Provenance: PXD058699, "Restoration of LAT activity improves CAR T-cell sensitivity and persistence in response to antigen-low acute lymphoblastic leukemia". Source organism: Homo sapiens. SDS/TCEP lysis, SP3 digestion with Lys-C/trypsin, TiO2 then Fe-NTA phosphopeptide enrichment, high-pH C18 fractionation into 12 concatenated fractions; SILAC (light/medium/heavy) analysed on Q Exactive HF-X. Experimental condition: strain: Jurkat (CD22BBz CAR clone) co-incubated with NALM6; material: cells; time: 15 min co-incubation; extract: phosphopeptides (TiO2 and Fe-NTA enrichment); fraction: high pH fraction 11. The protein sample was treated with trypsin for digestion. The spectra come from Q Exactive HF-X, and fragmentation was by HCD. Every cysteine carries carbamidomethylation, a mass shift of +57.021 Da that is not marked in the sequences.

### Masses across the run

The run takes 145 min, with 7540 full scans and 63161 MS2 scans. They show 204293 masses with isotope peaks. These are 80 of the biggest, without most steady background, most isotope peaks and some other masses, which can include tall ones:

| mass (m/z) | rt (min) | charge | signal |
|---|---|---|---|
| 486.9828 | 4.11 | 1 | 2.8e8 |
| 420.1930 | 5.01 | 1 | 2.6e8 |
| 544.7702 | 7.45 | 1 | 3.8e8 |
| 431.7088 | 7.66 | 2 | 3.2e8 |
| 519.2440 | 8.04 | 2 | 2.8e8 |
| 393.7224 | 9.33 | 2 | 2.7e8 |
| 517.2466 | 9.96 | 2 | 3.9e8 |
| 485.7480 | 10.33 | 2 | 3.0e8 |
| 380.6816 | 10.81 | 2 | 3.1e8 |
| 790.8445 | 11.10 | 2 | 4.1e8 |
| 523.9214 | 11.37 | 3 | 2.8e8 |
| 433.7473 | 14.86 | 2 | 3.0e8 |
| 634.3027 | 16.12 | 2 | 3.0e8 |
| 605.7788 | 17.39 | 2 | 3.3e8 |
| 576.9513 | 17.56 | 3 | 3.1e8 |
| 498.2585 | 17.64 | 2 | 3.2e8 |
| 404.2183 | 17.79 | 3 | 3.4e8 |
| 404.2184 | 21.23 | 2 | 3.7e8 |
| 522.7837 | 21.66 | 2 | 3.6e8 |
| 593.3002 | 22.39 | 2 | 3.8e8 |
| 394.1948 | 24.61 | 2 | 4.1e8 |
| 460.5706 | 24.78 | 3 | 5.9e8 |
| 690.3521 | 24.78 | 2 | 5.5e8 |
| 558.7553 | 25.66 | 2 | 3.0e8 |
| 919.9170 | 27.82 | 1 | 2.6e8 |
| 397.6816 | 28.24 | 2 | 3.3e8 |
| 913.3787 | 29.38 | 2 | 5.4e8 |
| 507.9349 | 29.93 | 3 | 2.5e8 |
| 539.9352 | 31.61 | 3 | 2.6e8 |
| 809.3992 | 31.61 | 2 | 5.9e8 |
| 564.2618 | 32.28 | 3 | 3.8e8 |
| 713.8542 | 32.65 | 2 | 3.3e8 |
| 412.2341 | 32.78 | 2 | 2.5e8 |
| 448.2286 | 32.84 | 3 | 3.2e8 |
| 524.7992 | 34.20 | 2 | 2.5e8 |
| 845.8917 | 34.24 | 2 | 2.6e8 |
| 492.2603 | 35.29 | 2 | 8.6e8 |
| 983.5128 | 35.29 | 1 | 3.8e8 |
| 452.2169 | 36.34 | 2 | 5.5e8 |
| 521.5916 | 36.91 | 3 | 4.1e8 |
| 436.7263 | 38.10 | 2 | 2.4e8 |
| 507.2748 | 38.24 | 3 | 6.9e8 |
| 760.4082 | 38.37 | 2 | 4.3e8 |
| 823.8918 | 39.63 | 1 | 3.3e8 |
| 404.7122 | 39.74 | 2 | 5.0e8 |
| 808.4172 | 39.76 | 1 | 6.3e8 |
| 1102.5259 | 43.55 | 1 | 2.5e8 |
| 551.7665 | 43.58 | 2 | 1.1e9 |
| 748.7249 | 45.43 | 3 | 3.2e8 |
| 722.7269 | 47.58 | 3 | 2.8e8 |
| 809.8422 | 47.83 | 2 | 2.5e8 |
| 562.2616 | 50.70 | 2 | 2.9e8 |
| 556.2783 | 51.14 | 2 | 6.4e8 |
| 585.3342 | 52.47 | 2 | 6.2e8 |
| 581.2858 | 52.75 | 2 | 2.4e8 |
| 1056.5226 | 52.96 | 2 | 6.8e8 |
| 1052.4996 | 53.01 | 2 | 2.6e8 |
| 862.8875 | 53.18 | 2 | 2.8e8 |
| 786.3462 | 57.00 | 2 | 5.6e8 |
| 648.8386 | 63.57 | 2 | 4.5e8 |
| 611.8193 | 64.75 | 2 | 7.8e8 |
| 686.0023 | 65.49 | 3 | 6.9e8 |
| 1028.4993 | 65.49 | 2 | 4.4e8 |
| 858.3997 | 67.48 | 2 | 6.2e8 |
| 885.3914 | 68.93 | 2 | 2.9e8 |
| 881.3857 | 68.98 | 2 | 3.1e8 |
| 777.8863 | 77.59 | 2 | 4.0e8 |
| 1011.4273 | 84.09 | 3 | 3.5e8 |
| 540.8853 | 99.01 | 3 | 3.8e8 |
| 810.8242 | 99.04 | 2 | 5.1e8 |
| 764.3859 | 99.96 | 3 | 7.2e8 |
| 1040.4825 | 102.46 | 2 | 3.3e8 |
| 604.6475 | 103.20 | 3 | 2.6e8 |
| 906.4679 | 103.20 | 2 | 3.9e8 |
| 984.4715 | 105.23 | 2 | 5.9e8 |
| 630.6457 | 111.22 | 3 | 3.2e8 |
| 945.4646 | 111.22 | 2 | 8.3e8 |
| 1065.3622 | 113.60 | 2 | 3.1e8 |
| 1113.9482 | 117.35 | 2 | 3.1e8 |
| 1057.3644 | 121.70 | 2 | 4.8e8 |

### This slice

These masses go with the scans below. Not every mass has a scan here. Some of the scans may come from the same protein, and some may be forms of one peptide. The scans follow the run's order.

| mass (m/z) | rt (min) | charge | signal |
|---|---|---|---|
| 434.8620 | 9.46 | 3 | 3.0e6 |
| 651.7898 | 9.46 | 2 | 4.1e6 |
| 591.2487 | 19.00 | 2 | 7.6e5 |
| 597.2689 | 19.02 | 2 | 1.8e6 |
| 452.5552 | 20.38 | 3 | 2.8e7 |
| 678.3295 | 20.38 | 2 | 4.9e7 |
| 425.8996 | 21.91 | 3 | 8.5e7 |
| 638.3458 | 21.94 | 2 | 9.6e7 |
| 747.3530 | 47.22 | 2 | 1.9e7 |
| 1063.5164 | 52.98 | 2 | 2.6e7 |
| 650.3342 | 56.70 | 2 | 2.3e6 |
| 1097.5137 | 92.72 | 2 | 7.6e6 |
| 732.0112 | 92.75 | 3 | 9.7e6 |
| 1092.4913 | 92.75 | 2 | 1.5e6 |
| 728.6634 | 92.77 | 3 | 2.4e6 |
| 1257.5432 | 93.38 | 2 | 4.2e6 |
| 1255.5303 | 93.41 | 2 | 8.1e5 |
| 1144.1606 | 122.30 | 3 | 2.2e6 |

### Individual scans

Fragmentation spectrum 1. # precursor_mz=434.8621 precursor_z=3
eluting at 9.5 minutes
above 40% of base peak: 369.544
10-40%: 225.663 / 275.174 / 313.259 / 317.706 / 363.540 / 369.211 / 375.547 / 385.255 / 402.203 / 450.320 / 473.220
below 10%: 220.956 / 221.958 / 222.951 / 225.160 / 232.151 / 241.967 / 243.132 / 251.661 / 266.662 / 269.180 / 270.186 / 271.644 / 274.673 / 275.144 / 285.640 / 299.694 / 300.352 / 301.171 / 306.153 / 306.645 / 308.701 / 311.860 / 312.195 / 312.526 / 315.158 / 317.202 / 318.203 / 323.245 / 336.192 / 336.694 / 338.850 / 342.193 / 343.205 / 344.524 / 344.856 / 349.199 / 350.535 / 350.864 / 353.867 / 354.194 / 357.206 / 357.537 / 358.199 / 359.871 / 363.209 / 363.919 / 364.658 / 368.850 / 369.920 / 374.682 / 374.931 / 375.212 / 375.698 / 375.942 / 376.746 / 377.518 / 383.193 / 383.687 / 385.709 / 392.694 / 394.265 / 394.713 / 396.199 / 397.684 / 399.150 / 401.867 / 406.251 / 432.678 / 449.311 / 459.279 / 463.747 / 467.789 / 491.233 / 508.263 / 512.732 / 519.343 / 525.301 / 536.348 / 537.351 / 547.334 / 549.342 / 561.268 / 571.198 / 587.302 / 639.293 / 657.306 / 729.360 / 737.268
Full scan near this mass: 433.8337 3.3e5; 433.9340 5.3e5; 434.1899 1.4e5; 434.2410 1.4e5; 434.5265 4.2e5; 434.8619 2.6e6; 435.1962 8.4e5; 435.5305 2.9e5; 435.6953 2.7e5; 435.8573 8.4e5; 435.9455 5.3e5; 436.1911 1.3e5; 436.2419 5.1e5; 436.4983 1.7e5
What each peak is:
mz,ion
225.663,y3^2+
269.180,y4^2+
308.701,y5-18^2+
313.259,y2
317.706,y5^2+
392.694,y6-17^2+
402.203,precursor-98^3+
450.320,y3
512.732,b9-98^2+
519.343,y4-18
537.351,y4
571.198,b5-98
Call: GDS[+79.9663]R[+6.0201]S[+79.9663]PSHK[+4.0251]R[+6.0201] (strong)

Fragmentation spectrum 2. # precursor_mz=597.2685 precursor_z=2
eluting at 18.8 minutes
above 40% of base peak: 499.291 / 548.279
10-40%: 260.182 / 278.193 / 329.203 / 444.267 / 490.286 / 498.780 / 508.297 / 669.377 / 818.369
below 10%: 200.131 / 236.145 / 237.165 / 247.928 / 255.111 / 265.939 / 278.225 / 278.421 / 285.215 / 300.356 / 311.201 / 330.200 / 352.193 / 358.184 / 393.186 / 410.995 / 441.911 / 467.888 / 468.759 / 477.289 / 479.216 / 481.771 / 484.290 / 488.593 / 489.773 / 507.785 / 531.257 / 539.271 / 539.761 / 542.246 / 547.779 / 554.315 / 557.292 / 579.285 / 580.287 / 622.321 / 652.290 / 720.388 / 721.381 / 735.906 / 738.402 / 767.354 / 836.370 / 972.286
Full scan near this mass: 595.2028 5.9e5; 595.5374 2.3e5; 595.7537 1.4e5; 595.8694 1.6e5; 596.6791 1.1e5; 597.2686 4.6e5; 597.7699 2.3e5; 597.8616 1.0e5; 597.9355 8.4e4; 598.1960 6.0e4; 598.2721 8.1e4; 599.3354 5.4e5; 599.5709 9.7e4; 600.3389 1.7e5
What each peak is:
mz,ion
260.182,b2
278.193,y2
329.203,b3-98
444.267,y4-98
542.246,y4
548.279,precursor-98^2+
554.315,b5-98
652.290,b5
669.377,y6-98
767.354,y6
818.369,b7-98
836.370,y7-98
Call: R[+6.0201]PS[+79.9663]PQPS[+79.9663]PR[+6.0201] (very strong)

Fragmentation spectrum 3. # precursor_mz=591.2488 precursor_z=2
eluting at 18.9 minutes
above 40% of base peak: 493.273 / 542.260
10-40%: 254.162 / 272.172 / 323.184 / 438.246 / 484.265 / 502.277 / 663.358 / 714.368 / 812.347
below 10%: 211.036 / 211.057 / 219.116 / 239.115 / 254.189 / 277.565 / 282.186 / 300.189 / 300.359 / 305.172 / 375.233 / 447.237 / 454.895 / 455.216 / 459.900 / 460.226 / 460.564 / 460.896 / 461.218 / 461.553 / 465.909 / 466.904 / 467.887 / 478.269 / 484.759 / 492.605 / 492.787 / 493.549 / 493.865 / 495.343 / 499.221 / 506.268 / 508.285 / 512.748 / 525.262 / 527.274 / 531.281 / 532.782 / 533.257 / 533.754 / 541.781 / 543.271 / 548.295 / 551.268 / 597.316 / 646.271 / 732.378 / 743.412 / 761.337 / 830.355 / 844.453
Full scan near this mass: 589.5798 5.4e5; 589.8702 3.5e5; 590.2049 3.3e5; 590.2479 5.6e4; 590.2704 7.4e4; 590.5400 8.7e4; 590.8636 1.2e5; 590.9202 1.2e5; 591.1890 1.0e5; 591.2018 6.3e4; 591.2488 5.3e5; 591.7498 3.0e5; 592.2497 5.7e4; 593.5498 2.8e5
What each peak is:
mz,ion
254.162,b2
272.172,y2
323.184,b3-98
438.246,y4-98
542.260,precursor-98^2+
548.295,b5-98
646.271,b5
663.358,y6-98
761.337,y6
812.347,b7-98
830.355,y7-98
Call: RPS[+79.9663]PQPS[+79.9663]PR (moderate)

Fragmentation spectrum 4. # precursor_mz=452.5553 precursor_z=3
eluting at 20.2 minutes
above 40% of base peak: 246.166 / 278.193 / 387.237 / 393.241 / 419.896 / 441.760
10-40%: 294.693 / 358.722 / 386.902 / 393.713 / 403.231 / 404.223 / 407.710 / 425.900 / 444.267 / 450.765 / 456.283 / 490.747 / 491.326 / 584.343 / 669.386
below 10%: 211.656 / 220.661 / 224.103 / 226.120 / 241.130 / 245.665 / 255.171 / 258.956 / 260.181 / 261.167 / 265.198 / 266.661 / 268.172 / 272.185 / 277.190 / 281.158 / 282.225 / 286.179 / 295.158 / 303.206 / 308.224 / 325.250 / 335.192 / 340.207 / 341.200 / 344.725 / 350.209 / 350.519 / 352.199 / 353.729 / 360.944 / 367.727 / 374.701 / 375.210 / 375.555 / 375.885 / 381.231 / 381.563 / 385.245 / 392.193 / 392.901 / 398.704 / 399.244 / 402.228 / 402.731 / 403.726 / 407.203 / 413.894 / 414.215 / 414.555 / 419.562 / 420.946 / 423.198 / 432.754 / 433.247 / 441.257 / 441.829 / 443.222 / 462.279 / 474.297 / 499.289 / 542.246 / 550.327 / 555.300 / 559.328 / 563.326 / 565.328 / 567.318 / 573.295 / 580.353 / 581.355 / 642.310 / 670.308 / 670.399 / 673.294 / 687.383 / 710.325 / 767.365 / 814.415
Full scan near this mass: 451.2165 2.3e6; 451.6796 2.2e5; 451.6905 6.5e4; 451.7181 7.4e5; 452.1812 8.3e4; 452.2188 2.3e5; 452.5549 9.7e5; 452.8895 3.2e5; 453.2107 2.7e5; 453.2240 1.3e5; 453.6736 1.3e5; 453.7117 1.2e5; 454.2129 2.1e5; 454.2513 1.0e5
Compared with scan 2, this peptide measures about 162.12 Da heavier. Shared peaks include that scan's y2, y4 and y6. Moved by the same mass: scan 2's b5 to 814.415 (b6 here).
What each peak is:
mz,ion
211.656,b3^2+
226.120,internal-PQ
246.166,b4-98^2+
260.181,y2-18
261.167,y2-17
278.193,y2
294.693,b5-98^2+
295.158,b4^2+
308.224,b2-17
325.250,b2
335.192,y6-98^2+
358.722,b6-98^2+
398.704,b6-18^2+
407.710,b6^2+
419.896,precursor-98^3+
444.267,y4-98
490.747,b8-98^2+
491.326,b4-98
542.246,y4
669.386,y6-98
670.308,y5
767.365,y6
814.415,b6
Call: R[+6.0201]R[+6.0201]PS[+79.9663]PQPS[+79.9663]PR[+6.0201] (very strong)

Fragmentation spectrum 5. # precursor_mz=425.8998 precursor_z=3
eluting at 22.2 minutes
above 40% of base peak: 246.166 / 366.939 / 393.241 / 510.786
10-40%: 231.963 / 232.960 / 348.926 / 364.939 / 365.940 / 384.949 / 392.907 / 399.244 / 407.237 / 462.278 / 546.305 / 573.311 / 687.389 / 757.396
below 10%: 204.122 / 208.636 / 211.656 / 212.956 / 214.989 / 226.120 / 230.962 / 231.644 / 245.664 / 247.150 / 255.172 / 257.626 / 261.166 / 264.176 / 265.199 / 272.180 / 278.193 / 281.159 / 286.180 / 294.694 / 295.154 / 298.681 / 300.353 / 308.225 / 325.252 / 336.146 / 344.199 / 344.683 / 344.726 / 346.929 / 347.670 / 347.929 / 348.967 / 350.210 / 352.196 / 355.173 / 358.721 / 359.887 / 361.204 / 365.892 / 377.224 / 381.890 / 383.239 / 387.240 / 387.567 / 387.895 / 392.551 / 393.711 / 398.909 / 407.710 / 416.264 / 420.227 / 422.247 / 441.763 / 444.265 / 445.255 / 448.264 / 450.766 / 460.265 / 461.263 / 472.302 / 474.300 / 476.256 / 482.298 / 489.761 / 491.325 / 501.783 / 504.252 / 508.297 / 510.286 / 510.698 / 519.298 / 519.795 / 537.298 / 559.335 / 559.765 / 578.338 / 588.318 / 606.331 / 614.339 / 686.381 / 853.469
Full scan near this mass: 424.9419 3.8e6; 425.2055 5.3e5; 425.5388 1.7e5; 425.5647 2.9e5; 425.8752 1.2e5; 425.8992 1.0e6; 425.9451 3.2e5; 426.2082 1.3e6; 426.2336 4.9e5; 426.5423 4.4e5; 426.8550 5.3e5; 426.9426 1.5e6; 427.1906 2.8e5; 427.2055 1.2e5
Against scan 4, this peptide measures about 79.97 Da lighter. The peaks in common include scan 4's b2, b3^2+, b4^2+, b6^2+ and y2. Moved by the same mass: scan 4's y4 to 462.278, y6 to 687.389.
What each peak is:
mz,ion
211.656,b3^2+
231.644,y4^2+
246.166,b4-98^2+
261.166,y2-17
278.193,y2
294.694,b5-98^2+
295.154,b4^2+
308.225,b2-17
325.252,b2
344.199,y6^2+
358.721,b6-98^2+
393.241,precursor-98^3+
407.710,b6^2+
420.227,precursor-17^3+
444.265,y4-18
445.255,y4-17
450.766,b8-98^2+
462.278,y4
491.325,b4-98
508.297,y9-98^2+
573.311,y5-17
687.389,y6
853.469,y8-98
Call: R[+6.0201]R[+6.0201]PS[+79.9663]PQPSPR[+6.0201] (very strong)

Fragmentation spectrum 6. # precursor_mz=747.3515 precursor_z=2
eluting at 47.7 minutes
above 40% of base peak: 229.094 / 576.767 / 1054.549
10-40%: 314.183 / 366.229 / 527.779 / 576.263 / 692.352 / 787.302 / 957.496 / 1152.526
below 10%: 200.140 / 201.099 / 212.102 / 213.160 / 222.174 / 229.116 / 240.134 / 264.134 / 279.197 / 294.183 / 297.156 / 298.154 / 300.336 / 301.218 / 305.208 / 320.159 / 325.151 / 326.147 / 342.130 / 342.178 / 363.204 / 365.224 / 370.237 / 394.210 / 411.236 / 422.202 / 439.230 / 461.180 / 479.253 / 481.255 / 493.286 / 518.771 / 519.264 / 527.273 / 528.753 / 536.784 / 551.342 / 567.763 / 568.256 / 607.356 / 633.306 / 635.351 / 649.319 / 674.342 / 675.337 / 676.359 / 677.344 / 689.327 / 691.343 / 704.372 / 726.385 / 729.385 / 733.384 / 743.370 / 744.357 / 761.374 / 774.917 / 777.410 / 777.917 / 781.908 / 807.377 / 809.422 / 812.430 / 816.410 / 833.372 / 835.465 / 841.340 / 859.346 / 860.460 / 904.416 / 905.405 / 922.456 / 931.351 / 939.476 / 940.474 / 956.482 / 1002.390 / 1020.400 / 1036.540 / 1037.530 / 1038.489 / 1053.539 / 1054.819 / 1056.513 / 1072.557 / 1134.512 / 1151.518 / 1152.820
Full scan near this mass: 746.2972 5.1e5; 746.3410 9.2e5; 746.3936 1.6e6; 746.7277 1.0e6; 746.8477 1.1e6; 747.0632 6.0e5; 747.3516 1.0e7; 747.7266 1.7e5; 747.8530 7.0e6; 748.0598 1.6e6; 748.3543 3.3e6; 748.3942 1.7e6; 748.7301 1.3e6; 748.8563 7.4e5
What each peak is:
mz,ion
201.099,a3
212.102,internal-PN
222.174,y2
229.094,b3
279.197,y3
294.183,internal-PPV
314.183,a4
325.151,b4-17
342.178,b4
366.229,y4
411.236,a5
422.202,b5-17
439.230,b5
461.180,internal-PPVS[+79.9663]
479.253,y10-98^2+
481.255,y5
527.779,y11-98^2+
567.763,y11-18^2+
568.256,y11-17^2+
576.767,y11^2+
607.356,a7
633.306,y12^2+
635.351,b7
674.342,y7-18
692.352,y7
704.372,b8-98
761.374,y8-98
841.340,y8-18
859.346,y8
957.496,y10-98
1054.549,y11-98
1134.512,y11-18
1152.526,y11
Call: GGNLPPVS[+79.9663]PNDSGAK[+4.0251] (very strong)

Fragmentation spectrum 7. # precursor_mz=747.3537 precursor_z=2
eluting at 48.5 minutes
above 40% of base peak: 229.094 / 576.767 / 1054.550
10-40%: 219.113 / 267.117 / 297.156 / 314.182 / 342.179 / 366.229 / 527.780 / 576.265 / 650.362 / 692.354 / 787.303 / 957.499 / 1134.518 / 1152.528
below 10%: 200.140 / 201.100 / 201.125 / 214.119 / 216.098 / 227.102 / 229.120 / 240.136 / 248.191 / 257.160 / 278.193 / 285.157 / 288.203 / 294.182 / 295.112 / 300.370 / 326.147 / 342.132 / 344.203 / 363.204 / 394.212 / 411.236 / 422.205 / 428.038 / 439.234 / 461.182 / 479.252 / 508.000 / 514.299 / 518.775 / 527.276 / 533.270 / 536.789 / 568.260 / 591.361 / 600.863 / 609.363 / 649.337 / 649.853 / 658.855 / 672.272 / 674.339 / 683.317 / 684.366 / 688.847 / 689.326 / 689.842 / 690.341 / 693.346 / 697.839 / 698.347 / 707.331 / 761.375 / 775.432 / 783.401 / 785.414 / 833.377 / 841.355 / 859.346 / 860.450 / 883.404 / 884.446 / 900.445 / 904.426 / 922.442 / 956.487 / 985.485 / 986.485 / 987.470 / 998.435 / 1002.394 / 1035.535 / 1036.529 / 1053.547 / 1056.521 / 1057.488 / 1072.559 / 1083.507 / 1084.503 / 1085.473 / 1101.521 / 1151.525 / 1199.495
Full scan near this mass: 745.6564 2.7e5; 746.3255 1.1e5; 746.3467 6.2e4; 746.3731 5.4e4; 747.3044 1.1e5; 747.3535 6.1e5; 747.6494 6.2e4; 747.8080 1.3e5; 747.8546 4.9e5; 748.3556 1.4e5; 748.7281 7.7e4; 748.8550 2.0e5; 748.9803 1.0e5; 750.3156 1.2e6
The same precursor as scan 6. The peaks in common include scan 6's b3, b4, b5, y4, y7, y8, y11 and y11^2+.
What each peak is:
mz,ion
201.100,a3
216.098,internal-SGA
229.094,b3
285.157,internal-GNL
294.182,internal-PPV
314.182,a4
342.179,b4
366.229,y4
411.236,a5
422.205,b5-17
439.234,b5
461.182,internal-PPVS[+79.9663]
479.252,y10-98^2+
527.780,y11-98^2+
568.260,y11-17^2+
576.767,y11^2+
674.339,y7-18
692.354,y7
761.375,y8-98
859.346,y8
860.450,y9-98
957.499,y10-98
1054.550,y11-98
1134.518,y11-18
1152.528,y11
Call: GGNLPPVS[+79.9663]PNDSGAK[+4.0251] (very strong)

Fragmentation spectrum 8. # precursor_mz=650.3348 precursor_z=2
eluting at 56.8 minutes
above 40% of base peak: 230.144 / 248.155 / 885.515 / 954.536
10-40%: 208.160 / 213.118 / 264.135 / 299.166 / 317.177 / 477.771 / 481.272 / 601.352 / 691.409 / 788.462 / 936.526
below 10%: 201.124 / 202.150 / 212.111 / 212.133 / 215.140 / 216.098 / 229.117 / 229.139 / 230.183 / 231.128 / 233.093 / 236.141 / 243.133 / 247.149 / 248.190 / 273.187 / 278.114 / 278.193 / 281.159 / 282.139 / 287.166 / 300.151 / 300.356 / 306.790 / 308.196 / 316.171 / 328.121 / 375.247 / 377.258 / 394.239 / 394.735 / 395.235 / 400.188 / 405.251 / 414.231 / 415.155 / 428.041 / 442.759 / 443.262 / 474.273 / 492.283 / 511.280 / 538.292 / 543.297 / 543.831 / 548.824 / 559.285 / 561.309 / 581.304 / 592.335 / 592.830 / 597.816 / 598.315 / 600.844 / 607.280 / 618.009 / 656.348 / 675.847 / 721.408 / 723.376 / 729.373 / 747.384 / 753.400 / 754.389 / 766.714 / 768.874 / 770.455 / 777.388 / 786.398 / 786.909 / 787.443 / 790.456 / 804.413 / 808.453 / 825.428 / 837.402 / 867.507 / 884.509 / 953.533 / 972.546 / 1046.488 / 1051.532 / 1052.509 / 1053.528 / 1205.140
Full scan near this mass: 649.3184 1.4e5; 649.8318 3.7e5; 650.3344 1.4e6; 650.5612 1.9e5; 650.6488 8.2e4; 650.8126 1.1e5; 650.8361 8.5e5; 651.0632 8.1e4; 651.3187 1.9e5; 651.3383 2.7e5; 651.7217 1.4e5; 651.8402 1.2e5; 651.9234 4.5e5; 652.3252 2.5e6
What each peak is:
mz,ion
201.124,internal-LS
208.160,y2
230.144,b2-18
231.128,b2-17
248.155,b2
308.196,internal-PPL
317.177,b3-98
394.239,y3
394.735,y7^2+
405.251,internal-PPPL
414.231,b4-98
415.155,b3
443.262,y8^2+
477.771,y9-98^2+
481.272,y4
492.283,internal-PPPLS
511.280,b5-98
543.831,y10-98^2+
601.352,precursor-98^2+
691.409,y6
770.455,y7-18
788.462,y7
808.453,b8-98
867.507,y8-18
885.515,y8
954.536,y9-98
1052.509,y9
Call: DK[+4.0251]S[+79.9663]PPPLSWGK[+4.0251] (very strong)

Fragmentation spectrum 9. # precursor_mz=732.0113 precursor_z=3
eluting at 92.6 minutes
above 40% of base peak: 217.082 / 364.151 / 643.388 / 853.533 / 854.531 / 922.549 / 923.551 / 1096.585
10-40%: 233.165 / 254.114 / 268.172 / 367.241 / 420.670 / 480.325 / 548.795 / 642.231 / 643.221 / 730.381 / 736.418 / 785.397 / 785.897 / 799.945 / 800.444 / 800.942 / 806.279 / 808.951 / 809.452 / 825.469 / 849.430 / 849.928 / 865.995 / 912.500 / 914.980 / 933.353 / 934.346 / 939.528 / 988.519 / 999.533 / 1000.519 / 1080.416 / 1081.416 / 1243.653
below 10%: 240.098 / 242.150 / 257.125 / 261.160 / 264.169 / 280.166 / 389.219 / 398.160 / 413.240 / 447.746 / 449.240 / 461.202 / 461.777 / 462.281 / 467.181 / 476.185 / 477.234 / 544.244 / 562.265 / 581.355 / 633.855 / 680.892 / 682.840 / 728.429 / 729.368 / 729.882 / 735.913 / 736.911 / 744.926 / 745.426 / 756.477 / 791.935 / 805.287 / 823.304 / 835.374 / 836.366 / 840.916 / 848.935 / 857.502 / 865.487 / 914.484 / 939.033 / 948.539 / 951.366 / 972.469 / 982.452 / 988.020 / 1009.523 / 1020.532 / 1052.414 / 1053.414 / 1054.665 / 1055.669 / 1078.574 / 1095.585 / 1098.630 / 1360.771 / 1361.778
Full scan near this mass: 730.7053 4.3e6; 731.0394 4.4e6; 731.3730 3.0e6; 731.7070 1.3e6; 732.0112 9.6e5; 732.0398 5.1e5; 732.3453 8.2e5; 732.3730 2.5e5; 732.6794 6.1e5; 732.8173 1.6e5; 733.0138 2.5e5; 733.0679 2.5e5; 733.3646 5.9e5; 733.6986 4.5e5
What each peak is:
mz,ion
364.151,internal-FTD
413.240,y7^2+
447.746,y8-18^2+
461.202,internal-PFTD
462.281,y4-18
467.181,b7-18^2+
476.185,b7^2+
548.795,y10^2+
562.265,b5-98
642.231,b5-18
643.221,b5-17
805.287,b6-18
806.279,b6-17
823.304,b6
825.469,y7
912.500,y8
933.353,b7-18
934.346,b7-17
951.366,b7
999.533,y9
1078.574,y10-18
1080.416,b8-18
1081.416,b8-17
1096.585,y10
1243.653,y11
Call: QR[+6.0201]S[+79.9663]SDYQFPSSPFTDTLK[+4.0251] (weak) / QR[+6.0201]SS[+79.9663]DYQFPSSPFTDTLK[+4.0251] (very weak)

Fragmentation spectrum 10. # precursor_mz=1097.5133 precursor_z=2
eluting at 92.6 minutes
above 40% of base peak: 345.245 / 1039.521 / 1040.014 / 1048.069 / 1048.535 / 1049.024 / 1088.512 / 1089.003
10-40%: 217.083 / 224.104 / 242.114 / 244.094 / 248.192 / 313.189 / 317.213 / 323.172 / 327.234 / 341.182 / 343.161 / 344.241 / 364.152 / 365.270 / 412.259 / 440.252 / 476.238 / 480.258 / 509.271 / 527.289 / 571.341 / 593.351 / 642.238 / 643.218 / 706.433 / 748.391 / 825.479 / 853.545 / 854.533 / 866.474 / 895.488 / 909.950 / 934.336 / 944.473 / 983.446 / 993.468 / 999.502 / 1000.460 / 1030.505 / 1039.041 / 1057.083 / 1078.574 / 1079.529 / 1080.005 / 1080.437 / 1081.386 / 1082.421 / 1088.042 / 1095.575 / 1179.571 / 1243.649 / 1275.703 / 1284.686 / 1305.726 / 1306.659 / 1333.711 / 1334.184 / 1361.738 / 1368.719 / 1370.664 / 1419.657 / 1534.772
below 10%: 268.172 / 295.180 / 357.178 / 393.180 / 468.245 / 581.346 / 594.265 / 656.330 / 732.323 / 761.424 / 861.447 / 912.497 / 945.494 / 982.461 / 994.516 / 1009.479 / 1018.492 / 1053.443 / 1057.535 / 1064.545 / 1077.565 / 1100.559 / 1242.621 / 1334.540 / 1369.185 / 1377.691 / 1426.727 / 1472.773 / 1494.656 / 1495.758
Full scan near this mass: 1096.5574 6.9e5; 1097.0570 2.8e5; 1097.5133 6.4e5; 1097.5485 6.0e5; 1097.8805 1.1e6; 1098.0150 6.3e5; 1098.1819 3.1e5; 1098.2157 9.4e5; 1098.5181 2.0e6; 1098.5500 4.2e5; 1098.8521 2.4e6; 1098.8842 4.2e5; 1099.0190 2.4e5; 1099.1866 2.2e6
What each peak is:
mz,ion
364.152,internal-FTD
365.270,y3
581.346,y5
642.238,b5-18
643.218,b5-17
912.497,y8
934.336,b7-17
1000.460,b8-98
1078.574,y10-18
1088.512,precursor-18^2+
1089.003,precursor-17^2+
1243.649,y11
1534.772,y13
Call: QR[+6.0201]S[+79.9663]SDYQFPSSPFTDTLK[+4.0251] (weak) / QR[+6.0201]SS[+79.9663]DYQFPSSPFTDTLK[+4.0251] (very weak)

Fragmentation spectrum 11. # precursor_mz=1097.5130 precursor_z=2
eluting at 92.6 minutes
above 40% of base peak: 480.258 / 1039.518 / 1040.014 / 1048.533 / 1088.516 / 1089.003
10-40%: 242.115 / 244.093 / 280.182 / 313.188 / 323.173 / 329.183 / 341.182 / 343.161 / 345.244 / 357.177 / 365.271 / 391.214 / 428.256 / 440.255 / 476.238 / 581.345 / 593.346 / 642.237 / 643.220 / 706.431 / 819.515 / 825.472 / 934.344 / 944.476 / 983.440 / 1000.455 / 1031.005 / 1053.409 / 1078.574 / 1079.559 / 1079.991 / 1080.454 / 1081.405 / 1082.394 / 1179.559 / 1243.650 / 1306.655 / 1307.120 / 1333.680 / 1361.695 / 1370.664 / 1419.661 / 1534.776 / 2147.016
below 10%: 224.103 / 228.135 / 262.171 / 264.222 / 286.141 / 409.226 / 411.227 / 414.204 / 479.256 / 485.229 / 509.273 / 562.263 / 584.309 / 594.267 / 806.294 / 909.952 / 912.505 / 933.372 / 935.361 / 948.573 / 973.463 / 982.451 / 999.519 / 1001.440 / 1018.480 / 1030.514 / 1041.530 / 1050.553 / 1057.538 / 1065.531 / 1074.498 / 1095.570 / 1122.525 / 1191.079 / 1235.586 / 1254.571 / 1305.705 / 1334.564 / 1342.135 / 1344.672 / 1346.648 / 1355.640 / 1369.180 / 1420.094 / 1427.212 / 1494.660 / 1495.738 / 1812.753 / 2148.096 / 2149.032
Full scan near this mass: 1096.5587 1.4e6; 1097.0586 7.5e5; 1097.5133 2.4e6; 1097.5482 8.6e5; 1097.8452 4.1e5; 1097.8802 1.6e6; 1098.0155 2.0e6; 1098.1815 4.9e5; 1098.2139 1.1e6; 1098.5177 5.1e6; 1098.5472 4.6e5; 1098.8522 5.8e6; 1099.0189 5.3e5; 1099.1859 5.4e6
What each peak is:
mz,ion
264.222,y2
365.271,y3
562.263,b5-98
581.345,y5
642.237,b5-18
643.220,b5-17
825.472,y7
912.505,y8
934.344,b7-17
973.463,b17-98^2+
1000.455,b8-98
1048.533,precursor-98^2+
1078.574,y10-18
1079.559,y10-17
1081.405,b8-17
1088.516,precursor-18^2+
1089.003,precursor-17^2+
1243.650,y11
1534.776,y13
Call: QR[+6.0201]S[+79.9663]SDYQFPSSPFTDTLK[+4.0251] (weak) / QR[+6.0201]SS[+79.9663]DYQFPSSPFTDTLK[+4.0251] (weak)

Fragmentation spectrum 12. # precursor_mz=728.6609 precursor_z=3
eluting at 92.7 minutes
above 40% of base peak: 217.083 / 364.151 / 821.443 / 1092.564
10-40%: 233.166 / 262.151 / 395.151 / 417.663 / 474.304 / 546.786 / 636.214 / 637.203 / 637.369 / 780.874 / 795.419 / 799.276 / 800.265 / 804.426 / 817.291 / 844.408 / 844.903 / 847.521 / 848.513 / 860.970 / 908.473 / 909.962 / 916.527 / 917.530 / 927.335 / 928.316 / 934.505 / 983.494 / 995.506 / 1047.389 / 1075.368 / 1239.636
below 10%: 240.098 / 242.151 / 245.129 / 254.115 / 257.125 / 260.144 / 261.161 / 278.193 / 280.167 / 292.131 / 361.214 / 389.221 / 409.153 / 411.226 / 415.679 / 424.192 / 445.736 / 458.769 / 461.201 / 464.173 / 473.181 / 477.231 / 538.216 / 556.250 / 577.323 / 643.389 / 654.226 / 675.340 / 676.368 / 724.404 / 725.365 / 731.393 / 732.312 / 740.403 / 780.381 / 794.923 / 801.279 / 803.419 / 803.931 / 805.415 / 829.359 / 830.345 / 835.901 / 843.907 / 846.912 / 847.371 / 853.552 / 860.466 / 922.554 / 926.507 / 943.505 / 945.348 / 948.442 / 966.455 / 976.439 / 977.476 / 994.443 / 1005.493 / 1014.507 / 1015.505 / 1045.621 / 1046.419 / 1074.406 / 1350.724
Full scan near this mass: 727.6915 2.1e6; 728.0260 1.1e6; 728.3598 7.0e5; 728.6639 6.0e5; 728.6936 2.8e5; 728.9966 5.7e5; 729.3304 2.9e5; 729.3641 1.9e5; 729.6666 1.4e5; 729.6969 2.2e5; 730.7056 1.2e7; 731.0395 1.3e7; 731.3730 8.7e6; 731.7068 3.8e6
What each peak is:
mz,ion
364.151,internal-FTD
409.153,b6^2+
411.226,y7^2+
424.192,b7-98^2+
445.736,y8-18^2+
464.173,b7-18^2+
473.181,b7^2+
546.786,y10^2+
556.250,b5-98
577.323,y5
636.214,b5-18
637.203,b5-17
654.226,b5
675.340,y12-18^2+
799.276,b6-18
800.265,b6-17
804.426,y7-17
817.291,b6
821.443,y7
847.371,b7-98
908.473,y8
927.335,b7-18
928.316,b7-17
945.348,b7
994.443,b8-98
995.506,y9
1074.406,b8-18
1092.564,y10
1239.636,y11
Call: QRS[+79.9663]SDYQFPSSPFTDTLK (moderate) / QRSS[+79.9663]DYQFPSSPFTDTLK (very weak)

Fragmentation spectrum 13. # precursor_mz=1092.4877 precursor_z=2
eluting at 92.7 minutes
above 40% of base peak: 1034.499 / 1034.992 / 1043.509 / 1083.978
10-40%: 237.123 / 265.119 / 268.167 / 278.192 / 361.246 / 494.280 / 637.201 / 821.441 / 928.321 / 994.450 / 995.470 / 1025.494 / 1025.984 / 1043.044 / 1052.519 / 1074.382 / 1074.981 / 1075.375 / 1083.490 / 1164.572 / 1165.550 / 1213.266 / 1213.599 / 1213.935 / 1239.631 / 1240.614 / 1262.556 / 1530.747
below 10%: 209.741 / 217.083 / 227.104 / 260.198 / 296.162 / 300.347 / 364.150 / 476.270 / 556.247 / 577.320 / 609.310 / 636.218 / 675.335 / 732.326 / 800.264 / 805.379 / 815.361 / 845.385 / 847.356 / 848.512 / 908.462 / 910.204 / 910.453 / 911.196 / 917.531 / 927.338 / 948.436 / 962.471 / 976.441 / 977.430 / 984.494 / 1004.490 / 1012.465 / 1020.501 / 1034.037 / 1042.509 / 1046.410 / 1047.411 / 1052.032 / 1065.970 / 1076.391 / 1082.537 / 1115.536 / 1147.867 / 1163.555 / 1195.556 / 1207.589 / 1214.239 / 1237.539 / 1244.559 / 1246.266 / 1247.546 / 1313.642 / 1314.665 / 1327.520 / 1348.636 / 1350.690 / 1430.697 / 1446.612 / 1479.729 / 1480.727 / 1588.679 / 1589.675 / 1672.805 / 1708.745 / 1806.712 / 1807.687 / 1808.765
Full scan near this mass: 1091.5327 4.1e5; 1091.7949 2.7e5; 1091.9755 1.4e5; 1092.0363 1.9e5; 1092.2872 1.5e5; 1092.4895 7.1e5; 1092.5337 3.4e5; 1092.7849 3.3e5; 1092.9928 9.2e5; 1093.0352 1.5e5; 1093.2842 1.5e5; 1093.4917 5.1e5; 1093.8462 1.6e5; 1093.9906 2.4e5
What each peak is:
mz,ion
260.198,y2
361.246,y3
364.150,internal-FTD
476.270,y4
556.247,b5-98
577.320,y5
636.218,b5-18
637.201,b5-17
675.335,y12-18^2+
800.264,b6-17
821.441,y7
908.462,y8
927.338,b7-18
928.321,b7-17
994.450,b8-98
1043.509,precursor-98^2+
1075.375,b8-17
1083.490,precursor-18^2+
1083.978,precursor-17^2+
1239.631,y11
1530.747,y13
1806.712,b15-17
Call: QRS[+79.9663]SDYQFPSSPFTDTLK (weak) / QRSS[+79.9663]DYQFPSSPFTDTLK (weak)

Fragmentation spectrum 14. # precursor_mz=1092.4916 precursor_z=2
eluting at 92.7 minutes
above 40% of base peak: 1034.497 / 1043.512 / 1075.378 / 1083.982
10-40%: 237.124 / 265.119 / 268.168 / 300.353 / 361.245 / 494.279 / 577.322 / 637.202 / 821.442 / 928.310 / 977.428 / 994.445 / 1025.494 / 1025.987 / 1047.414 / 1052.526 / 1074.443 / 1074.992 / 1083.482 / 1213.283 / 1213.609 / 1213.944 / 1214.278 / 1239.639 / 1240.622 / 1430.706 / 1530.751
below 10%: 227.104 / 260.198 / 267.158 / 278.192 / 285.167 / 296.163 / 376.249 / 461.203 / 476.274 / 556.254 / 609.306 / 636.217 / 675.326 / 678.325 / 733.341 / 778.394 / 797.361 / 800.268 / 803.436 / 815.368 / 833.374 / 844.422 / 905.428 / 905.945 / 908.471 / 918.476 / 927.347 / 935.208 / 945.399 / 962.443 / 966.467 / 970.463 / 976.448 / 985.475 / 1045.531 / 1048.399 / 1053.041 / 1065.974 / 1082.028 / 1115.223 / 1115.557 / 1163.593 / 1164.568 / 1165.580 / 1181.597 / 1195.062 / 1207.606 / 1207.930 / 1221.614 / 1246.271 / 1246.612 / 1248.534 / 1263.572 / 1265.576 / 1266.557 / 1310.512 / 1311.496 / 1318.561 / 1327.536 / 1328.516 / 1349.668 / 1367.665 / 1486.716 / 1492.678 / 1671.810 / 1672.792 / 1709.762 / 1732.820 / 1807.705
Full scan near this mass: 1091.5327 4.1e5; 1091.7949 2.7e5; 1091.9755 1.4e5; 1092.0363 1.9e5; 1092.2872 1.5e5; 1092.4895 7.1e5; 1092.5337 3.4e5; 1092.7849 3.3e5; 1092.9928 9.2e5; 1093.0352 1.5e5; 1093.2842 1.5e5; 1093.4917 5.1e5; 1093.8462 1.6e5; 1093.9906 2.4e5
What each peak is:
mz,ion
260.198,y2
267.158,b2-18
285.167,b2
361.245,y3
461.203,internal-PFTD
476.274,y4
556.254,b5-98
577.322,y5
636.217,b5-18
637.202,b5-17
800.268,b6-17
803.436,y7-18
821.442,y7
908.471,y8
927.347,b7-18
928.310,b7-17
994.445,b8-98
1043.512,precursor-98^2+
1075.378,b8-17
1083.482,precursor-18^2+
1083.982,precursor-17^2+
1221.614,y11-18
1239.639,y11
1265.576,b11-98
1349.668,y12-18
1530.751,y13
1732.820,y15
Call: QRS[+79.9663]SDYQFPSSPFTDTLK (moderate) / QRSS[+79.9663]DYQFPSSPFTDTLK (very weak)

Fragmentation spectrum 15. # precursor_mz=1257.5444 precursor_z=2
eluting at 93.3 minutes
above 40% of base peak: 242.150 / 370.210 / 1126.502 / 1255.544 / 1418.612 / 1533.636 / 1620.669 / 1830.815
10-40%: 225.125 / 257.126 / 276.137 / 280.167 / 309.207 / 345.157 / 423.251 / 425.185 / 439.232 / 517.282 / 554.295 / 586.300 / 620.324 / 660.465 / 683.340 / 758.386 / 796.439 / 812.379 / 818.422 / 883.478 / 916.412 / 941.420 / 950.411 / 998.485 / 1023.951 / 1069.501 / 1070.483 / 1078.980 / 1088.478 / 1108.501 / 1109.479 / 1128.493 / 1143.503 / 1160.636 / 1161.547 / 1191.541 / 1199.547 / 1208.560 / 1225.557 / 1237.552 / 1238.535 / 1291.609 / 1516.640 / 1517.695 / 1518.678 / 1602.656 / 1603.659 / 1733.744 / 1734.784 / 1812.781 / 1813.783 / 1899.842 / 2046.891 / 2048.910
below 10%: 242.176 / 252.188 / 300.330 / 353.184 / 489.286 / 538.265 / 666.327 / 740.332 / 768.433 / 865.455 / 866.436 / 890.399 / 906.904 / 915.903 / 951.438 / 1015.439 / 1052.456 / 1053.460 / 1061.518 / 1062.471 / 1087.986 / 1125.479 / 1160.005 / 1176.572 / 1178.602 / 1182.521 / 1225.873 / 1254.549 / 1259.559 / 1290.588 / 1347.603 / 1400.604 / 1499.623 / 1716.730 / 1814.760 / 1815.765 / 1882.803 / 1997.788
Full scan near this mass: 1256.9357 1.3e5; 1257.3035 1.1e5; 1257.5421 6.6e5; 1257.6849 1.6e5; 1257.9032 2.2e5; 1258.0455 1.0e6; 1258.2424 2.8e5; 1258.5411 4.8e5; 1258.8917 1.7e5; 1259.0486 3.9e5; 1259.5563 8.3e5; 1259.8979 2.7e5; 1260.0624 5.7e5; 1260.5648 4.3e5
What each peak is:
mz,ion
225.125,b2-17
242.150,b2
252.188,y2
257.126,internal-QQ
276.137,internal-QF
309.207,y3
353.184,b3-17
370.210,b3
423.251,y4
489.286,a4
517.282,b4
554.295,y5
586.300,b5-98
683.340,y6
796.439,b7-98
812.379,y7
883.478,b8-98
906.904,y16-18^2+
915.903,y16^2+
916.412,y16^2+ isotope
941.420,y8
950.411,y17-98^2+
998.485,b9-98
1023.951,y18-98^2+
1052.456,y9-17
1053.460,y9-17 isotope
1087.986,y19-98^2+
1108.501,y10-18
1109.479,y10-17
1126.502,y10
1161.547,b10-98
1208.560,precursor-98^2+
1237.552,y11-18
1238.535,y11-17
1255.544,y11
1259.559,b10
1290.588,b11-98
1347.603,b12-98
1400.604,y12-18
1418.612,y12
1533.636,y13
1602.656,y14-18
1603.659,y14-17
1620.669,y14
1716.730,y15-17
1733.744,y15
1812.781,y16-18
1813.783,y16-17
1830.815,y16
1899.842,y17-98
1997.788,y17
2046.891,y18-98
Call: LQQFS[+79.9663]PLSDYEGQEEEMNGTK[+4.0251] (very strong)

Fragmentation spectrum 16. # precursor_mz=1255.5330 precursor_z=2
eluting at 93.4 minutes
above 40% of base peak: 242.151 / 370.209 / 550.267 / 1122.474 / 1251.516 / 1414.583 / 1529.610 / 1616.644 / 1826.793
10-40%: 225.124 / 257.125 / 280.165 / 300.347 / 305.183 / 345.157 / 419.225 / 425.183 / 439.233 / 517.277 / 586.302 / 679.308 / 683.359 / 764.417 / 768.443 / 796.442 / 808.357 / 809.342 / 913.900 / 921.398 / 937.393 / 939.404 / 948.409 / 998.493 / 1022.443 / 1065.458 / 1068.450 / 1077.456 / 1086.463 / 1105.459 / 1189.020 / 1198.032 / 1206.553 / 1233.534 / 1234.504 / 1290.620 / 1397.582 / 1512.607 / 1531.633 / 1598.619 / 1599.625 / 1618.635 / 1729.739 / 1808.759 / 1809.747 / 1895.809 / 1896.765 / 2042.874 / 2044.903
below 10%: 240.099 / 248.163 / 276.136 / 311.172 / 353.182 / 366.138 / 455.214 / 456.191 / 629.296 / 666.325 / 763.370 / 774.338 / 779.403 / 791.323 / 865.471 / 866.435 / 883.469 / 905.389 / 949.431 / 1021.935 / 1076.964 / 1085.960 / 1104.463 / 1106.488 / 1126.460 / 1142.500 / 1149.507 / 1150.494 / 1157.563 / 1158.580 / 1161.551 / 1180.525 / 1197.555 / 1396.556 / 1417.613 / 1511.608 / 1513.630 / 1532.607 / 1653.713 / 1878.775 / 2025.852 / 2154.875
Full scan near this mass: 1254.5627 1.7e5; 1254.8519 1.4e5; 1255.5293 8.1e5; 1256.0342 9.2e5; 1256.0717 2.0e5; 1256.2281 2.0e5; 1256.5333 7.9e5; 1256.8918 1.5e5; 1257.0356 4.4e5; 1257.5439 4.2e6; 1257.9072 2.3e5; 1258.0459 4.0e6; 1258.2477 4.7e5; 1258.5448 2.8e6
Relative to scan 15, the neutral mass is about 4.02 Da lighter. Shared peaks include scan 15's b2, b3 and b4. Moved by the same mass: scan 15's y2 to 248.163, y3 to 305.183, y4 to 419.225, y5 to 550.267, y6 to 679.308.
What each peak is:
mz,ion
225.124,b2-17
242.151,b2
248.163,y2
257.125,internal-QQ
276.136,internal-QF
305.183,y3
353.182,b3-17
370.209,b3
419.225,y4
517.277,b4
550.267,y5
586.302,b5-98
679.308,y6
683.359,b6-98
791.323,y7-17
796.442,b7-98
808.357,y7
883.469,b8-98
905.389,y16-17^2+
913.900,y16^2+
937.393,y8
948.409,y17-98^2+
998.493,b9-98
1021.935,y18-98^2+
1022.443,y18-98^2+ isotope
1065.458,y9
1085.960,y19-98^2+
1086.463,y19-98^2+ isotope
1104.463,y10-18
1105.459,y10-17
1122.474,y10
1126.460,y19-17^2+
1161.551,b10-98
1206.553,precursor-98^2+
1234.504,y11-17
1251.516,y11
1290.620,b11-98
1396.556,y12-18
1414.583,y12
1511.608,y13-18
1512.607,y13-17
1529.610,y13
1598.619,y14-18
1599.625,y14-17
1616.644,y14
1729.739,y15
1808.759,y16-18
1809.747,y16-17
1826.793,y16
1895.809,y17-98
2042.874,y18-98
Call: LQQFS[+79.9663]PLSDYEGQEEEMNGTK (very strong)

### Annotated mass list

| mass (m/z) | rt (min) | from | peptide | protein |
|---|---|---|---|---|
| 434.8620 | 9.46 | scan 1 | GDS[+79.9663]R[+6.0201]S[+79.9663]PSHK[+4.0251]R[+6.0201] | SRRM2 |
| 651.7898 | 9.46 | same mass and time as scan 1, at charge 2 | GDS[+79.9663]R[+6.0201]S[+79.9663]PSHK[+4.0251]R[+6.0201] | SRRM2 |
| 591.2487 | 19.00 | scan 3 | RPS[+79.9663]PQPS[+79.9663]PR (uncertain) | SRRM2, if the peptide is right |
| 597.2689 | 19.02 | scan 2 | R[+6.0201]PS[+79.9663]PQPS[+79.9663]PR[+6.0201] | SRRM2 |
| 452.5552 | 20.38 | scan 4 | R[+6.0201]R[+6.0201]PS[+79.9663]PQPS[+79.9663]PR[+6.0201] | SRRM2 |
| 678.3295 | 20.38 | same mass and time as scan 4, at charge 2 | R[+6.0201]R[+6.0201]PS[+79.9663]PQPS[+79.9663]PR[+6.0201] | SRRM2 |
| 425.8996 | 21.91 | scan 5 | R[+6.0201]R[+6.0201]PS[+79.9663]PQPSPR[+6.0201] | SRRM2 |
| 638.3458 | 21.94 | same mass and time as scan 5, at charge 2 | R[+6.0201]R[+6.0201]PS[+79.9663]PQPSPR[+6.0201] | SRRM2 |
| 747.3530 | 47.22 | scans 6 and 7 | GGNLPPVS[+79.9663]PNDSGAK[+4.0251] | TASOR |
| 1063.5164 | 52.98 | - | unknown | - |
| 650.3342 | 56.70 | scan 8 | DK[+4.0251]S[+79.9663]PPPLSWGK[+4.0251] | TASOR |
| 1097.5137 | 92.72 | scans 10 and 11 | QR[+6.0201]S[+79.9663]SDYQFPSSPFTDTLK[+4.0251] (site uncertain) | TASOR |
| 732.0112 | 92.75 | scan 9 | QR[+6.0201]S[+79.9663]SDYQFPSSPFTDTLK[+4.0251] (site uncertain) | TASOR |
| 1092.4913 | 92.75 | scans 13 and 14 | QRS[+79.9663]SDYQFPSSPFTDTLK (site uncertain) | TASOR |
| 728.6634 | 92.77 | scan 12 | QRS[+79.9663]SDYQFPSSPFTDTLK (site uncertain) | TASOR |
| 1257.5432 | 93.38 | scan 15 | LQQFS[+79.9663]PLSDYEGQEEEMNGTK[+4.0251] | TASOR |
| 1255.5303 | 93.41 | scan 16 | LQQFS[+79.9663]PLSDYEGQEEEMNGTK | TASOR |
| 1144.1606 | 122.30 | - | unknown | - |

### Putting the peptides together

- Scans 1, 2, 4 and 5: 3 peptides of Serine/arginine repetitive matrix protein 2 (SRRM2, Q9UQ35). These scans cover residues 2699-2708 and 2725-2734 of its 2752 residues. Scan 3 may belong here too.
- Scans 6, 7, 8, 9, 11, 12, 13, 14, 15 and 16: 4 peptides of Protein TASOR (TASOR, Q9UK61). These scans cover residues 629-649, 969-986, 1096-1110 and 1649-1659 of its 1670 residues. Scan 10 may belong here too.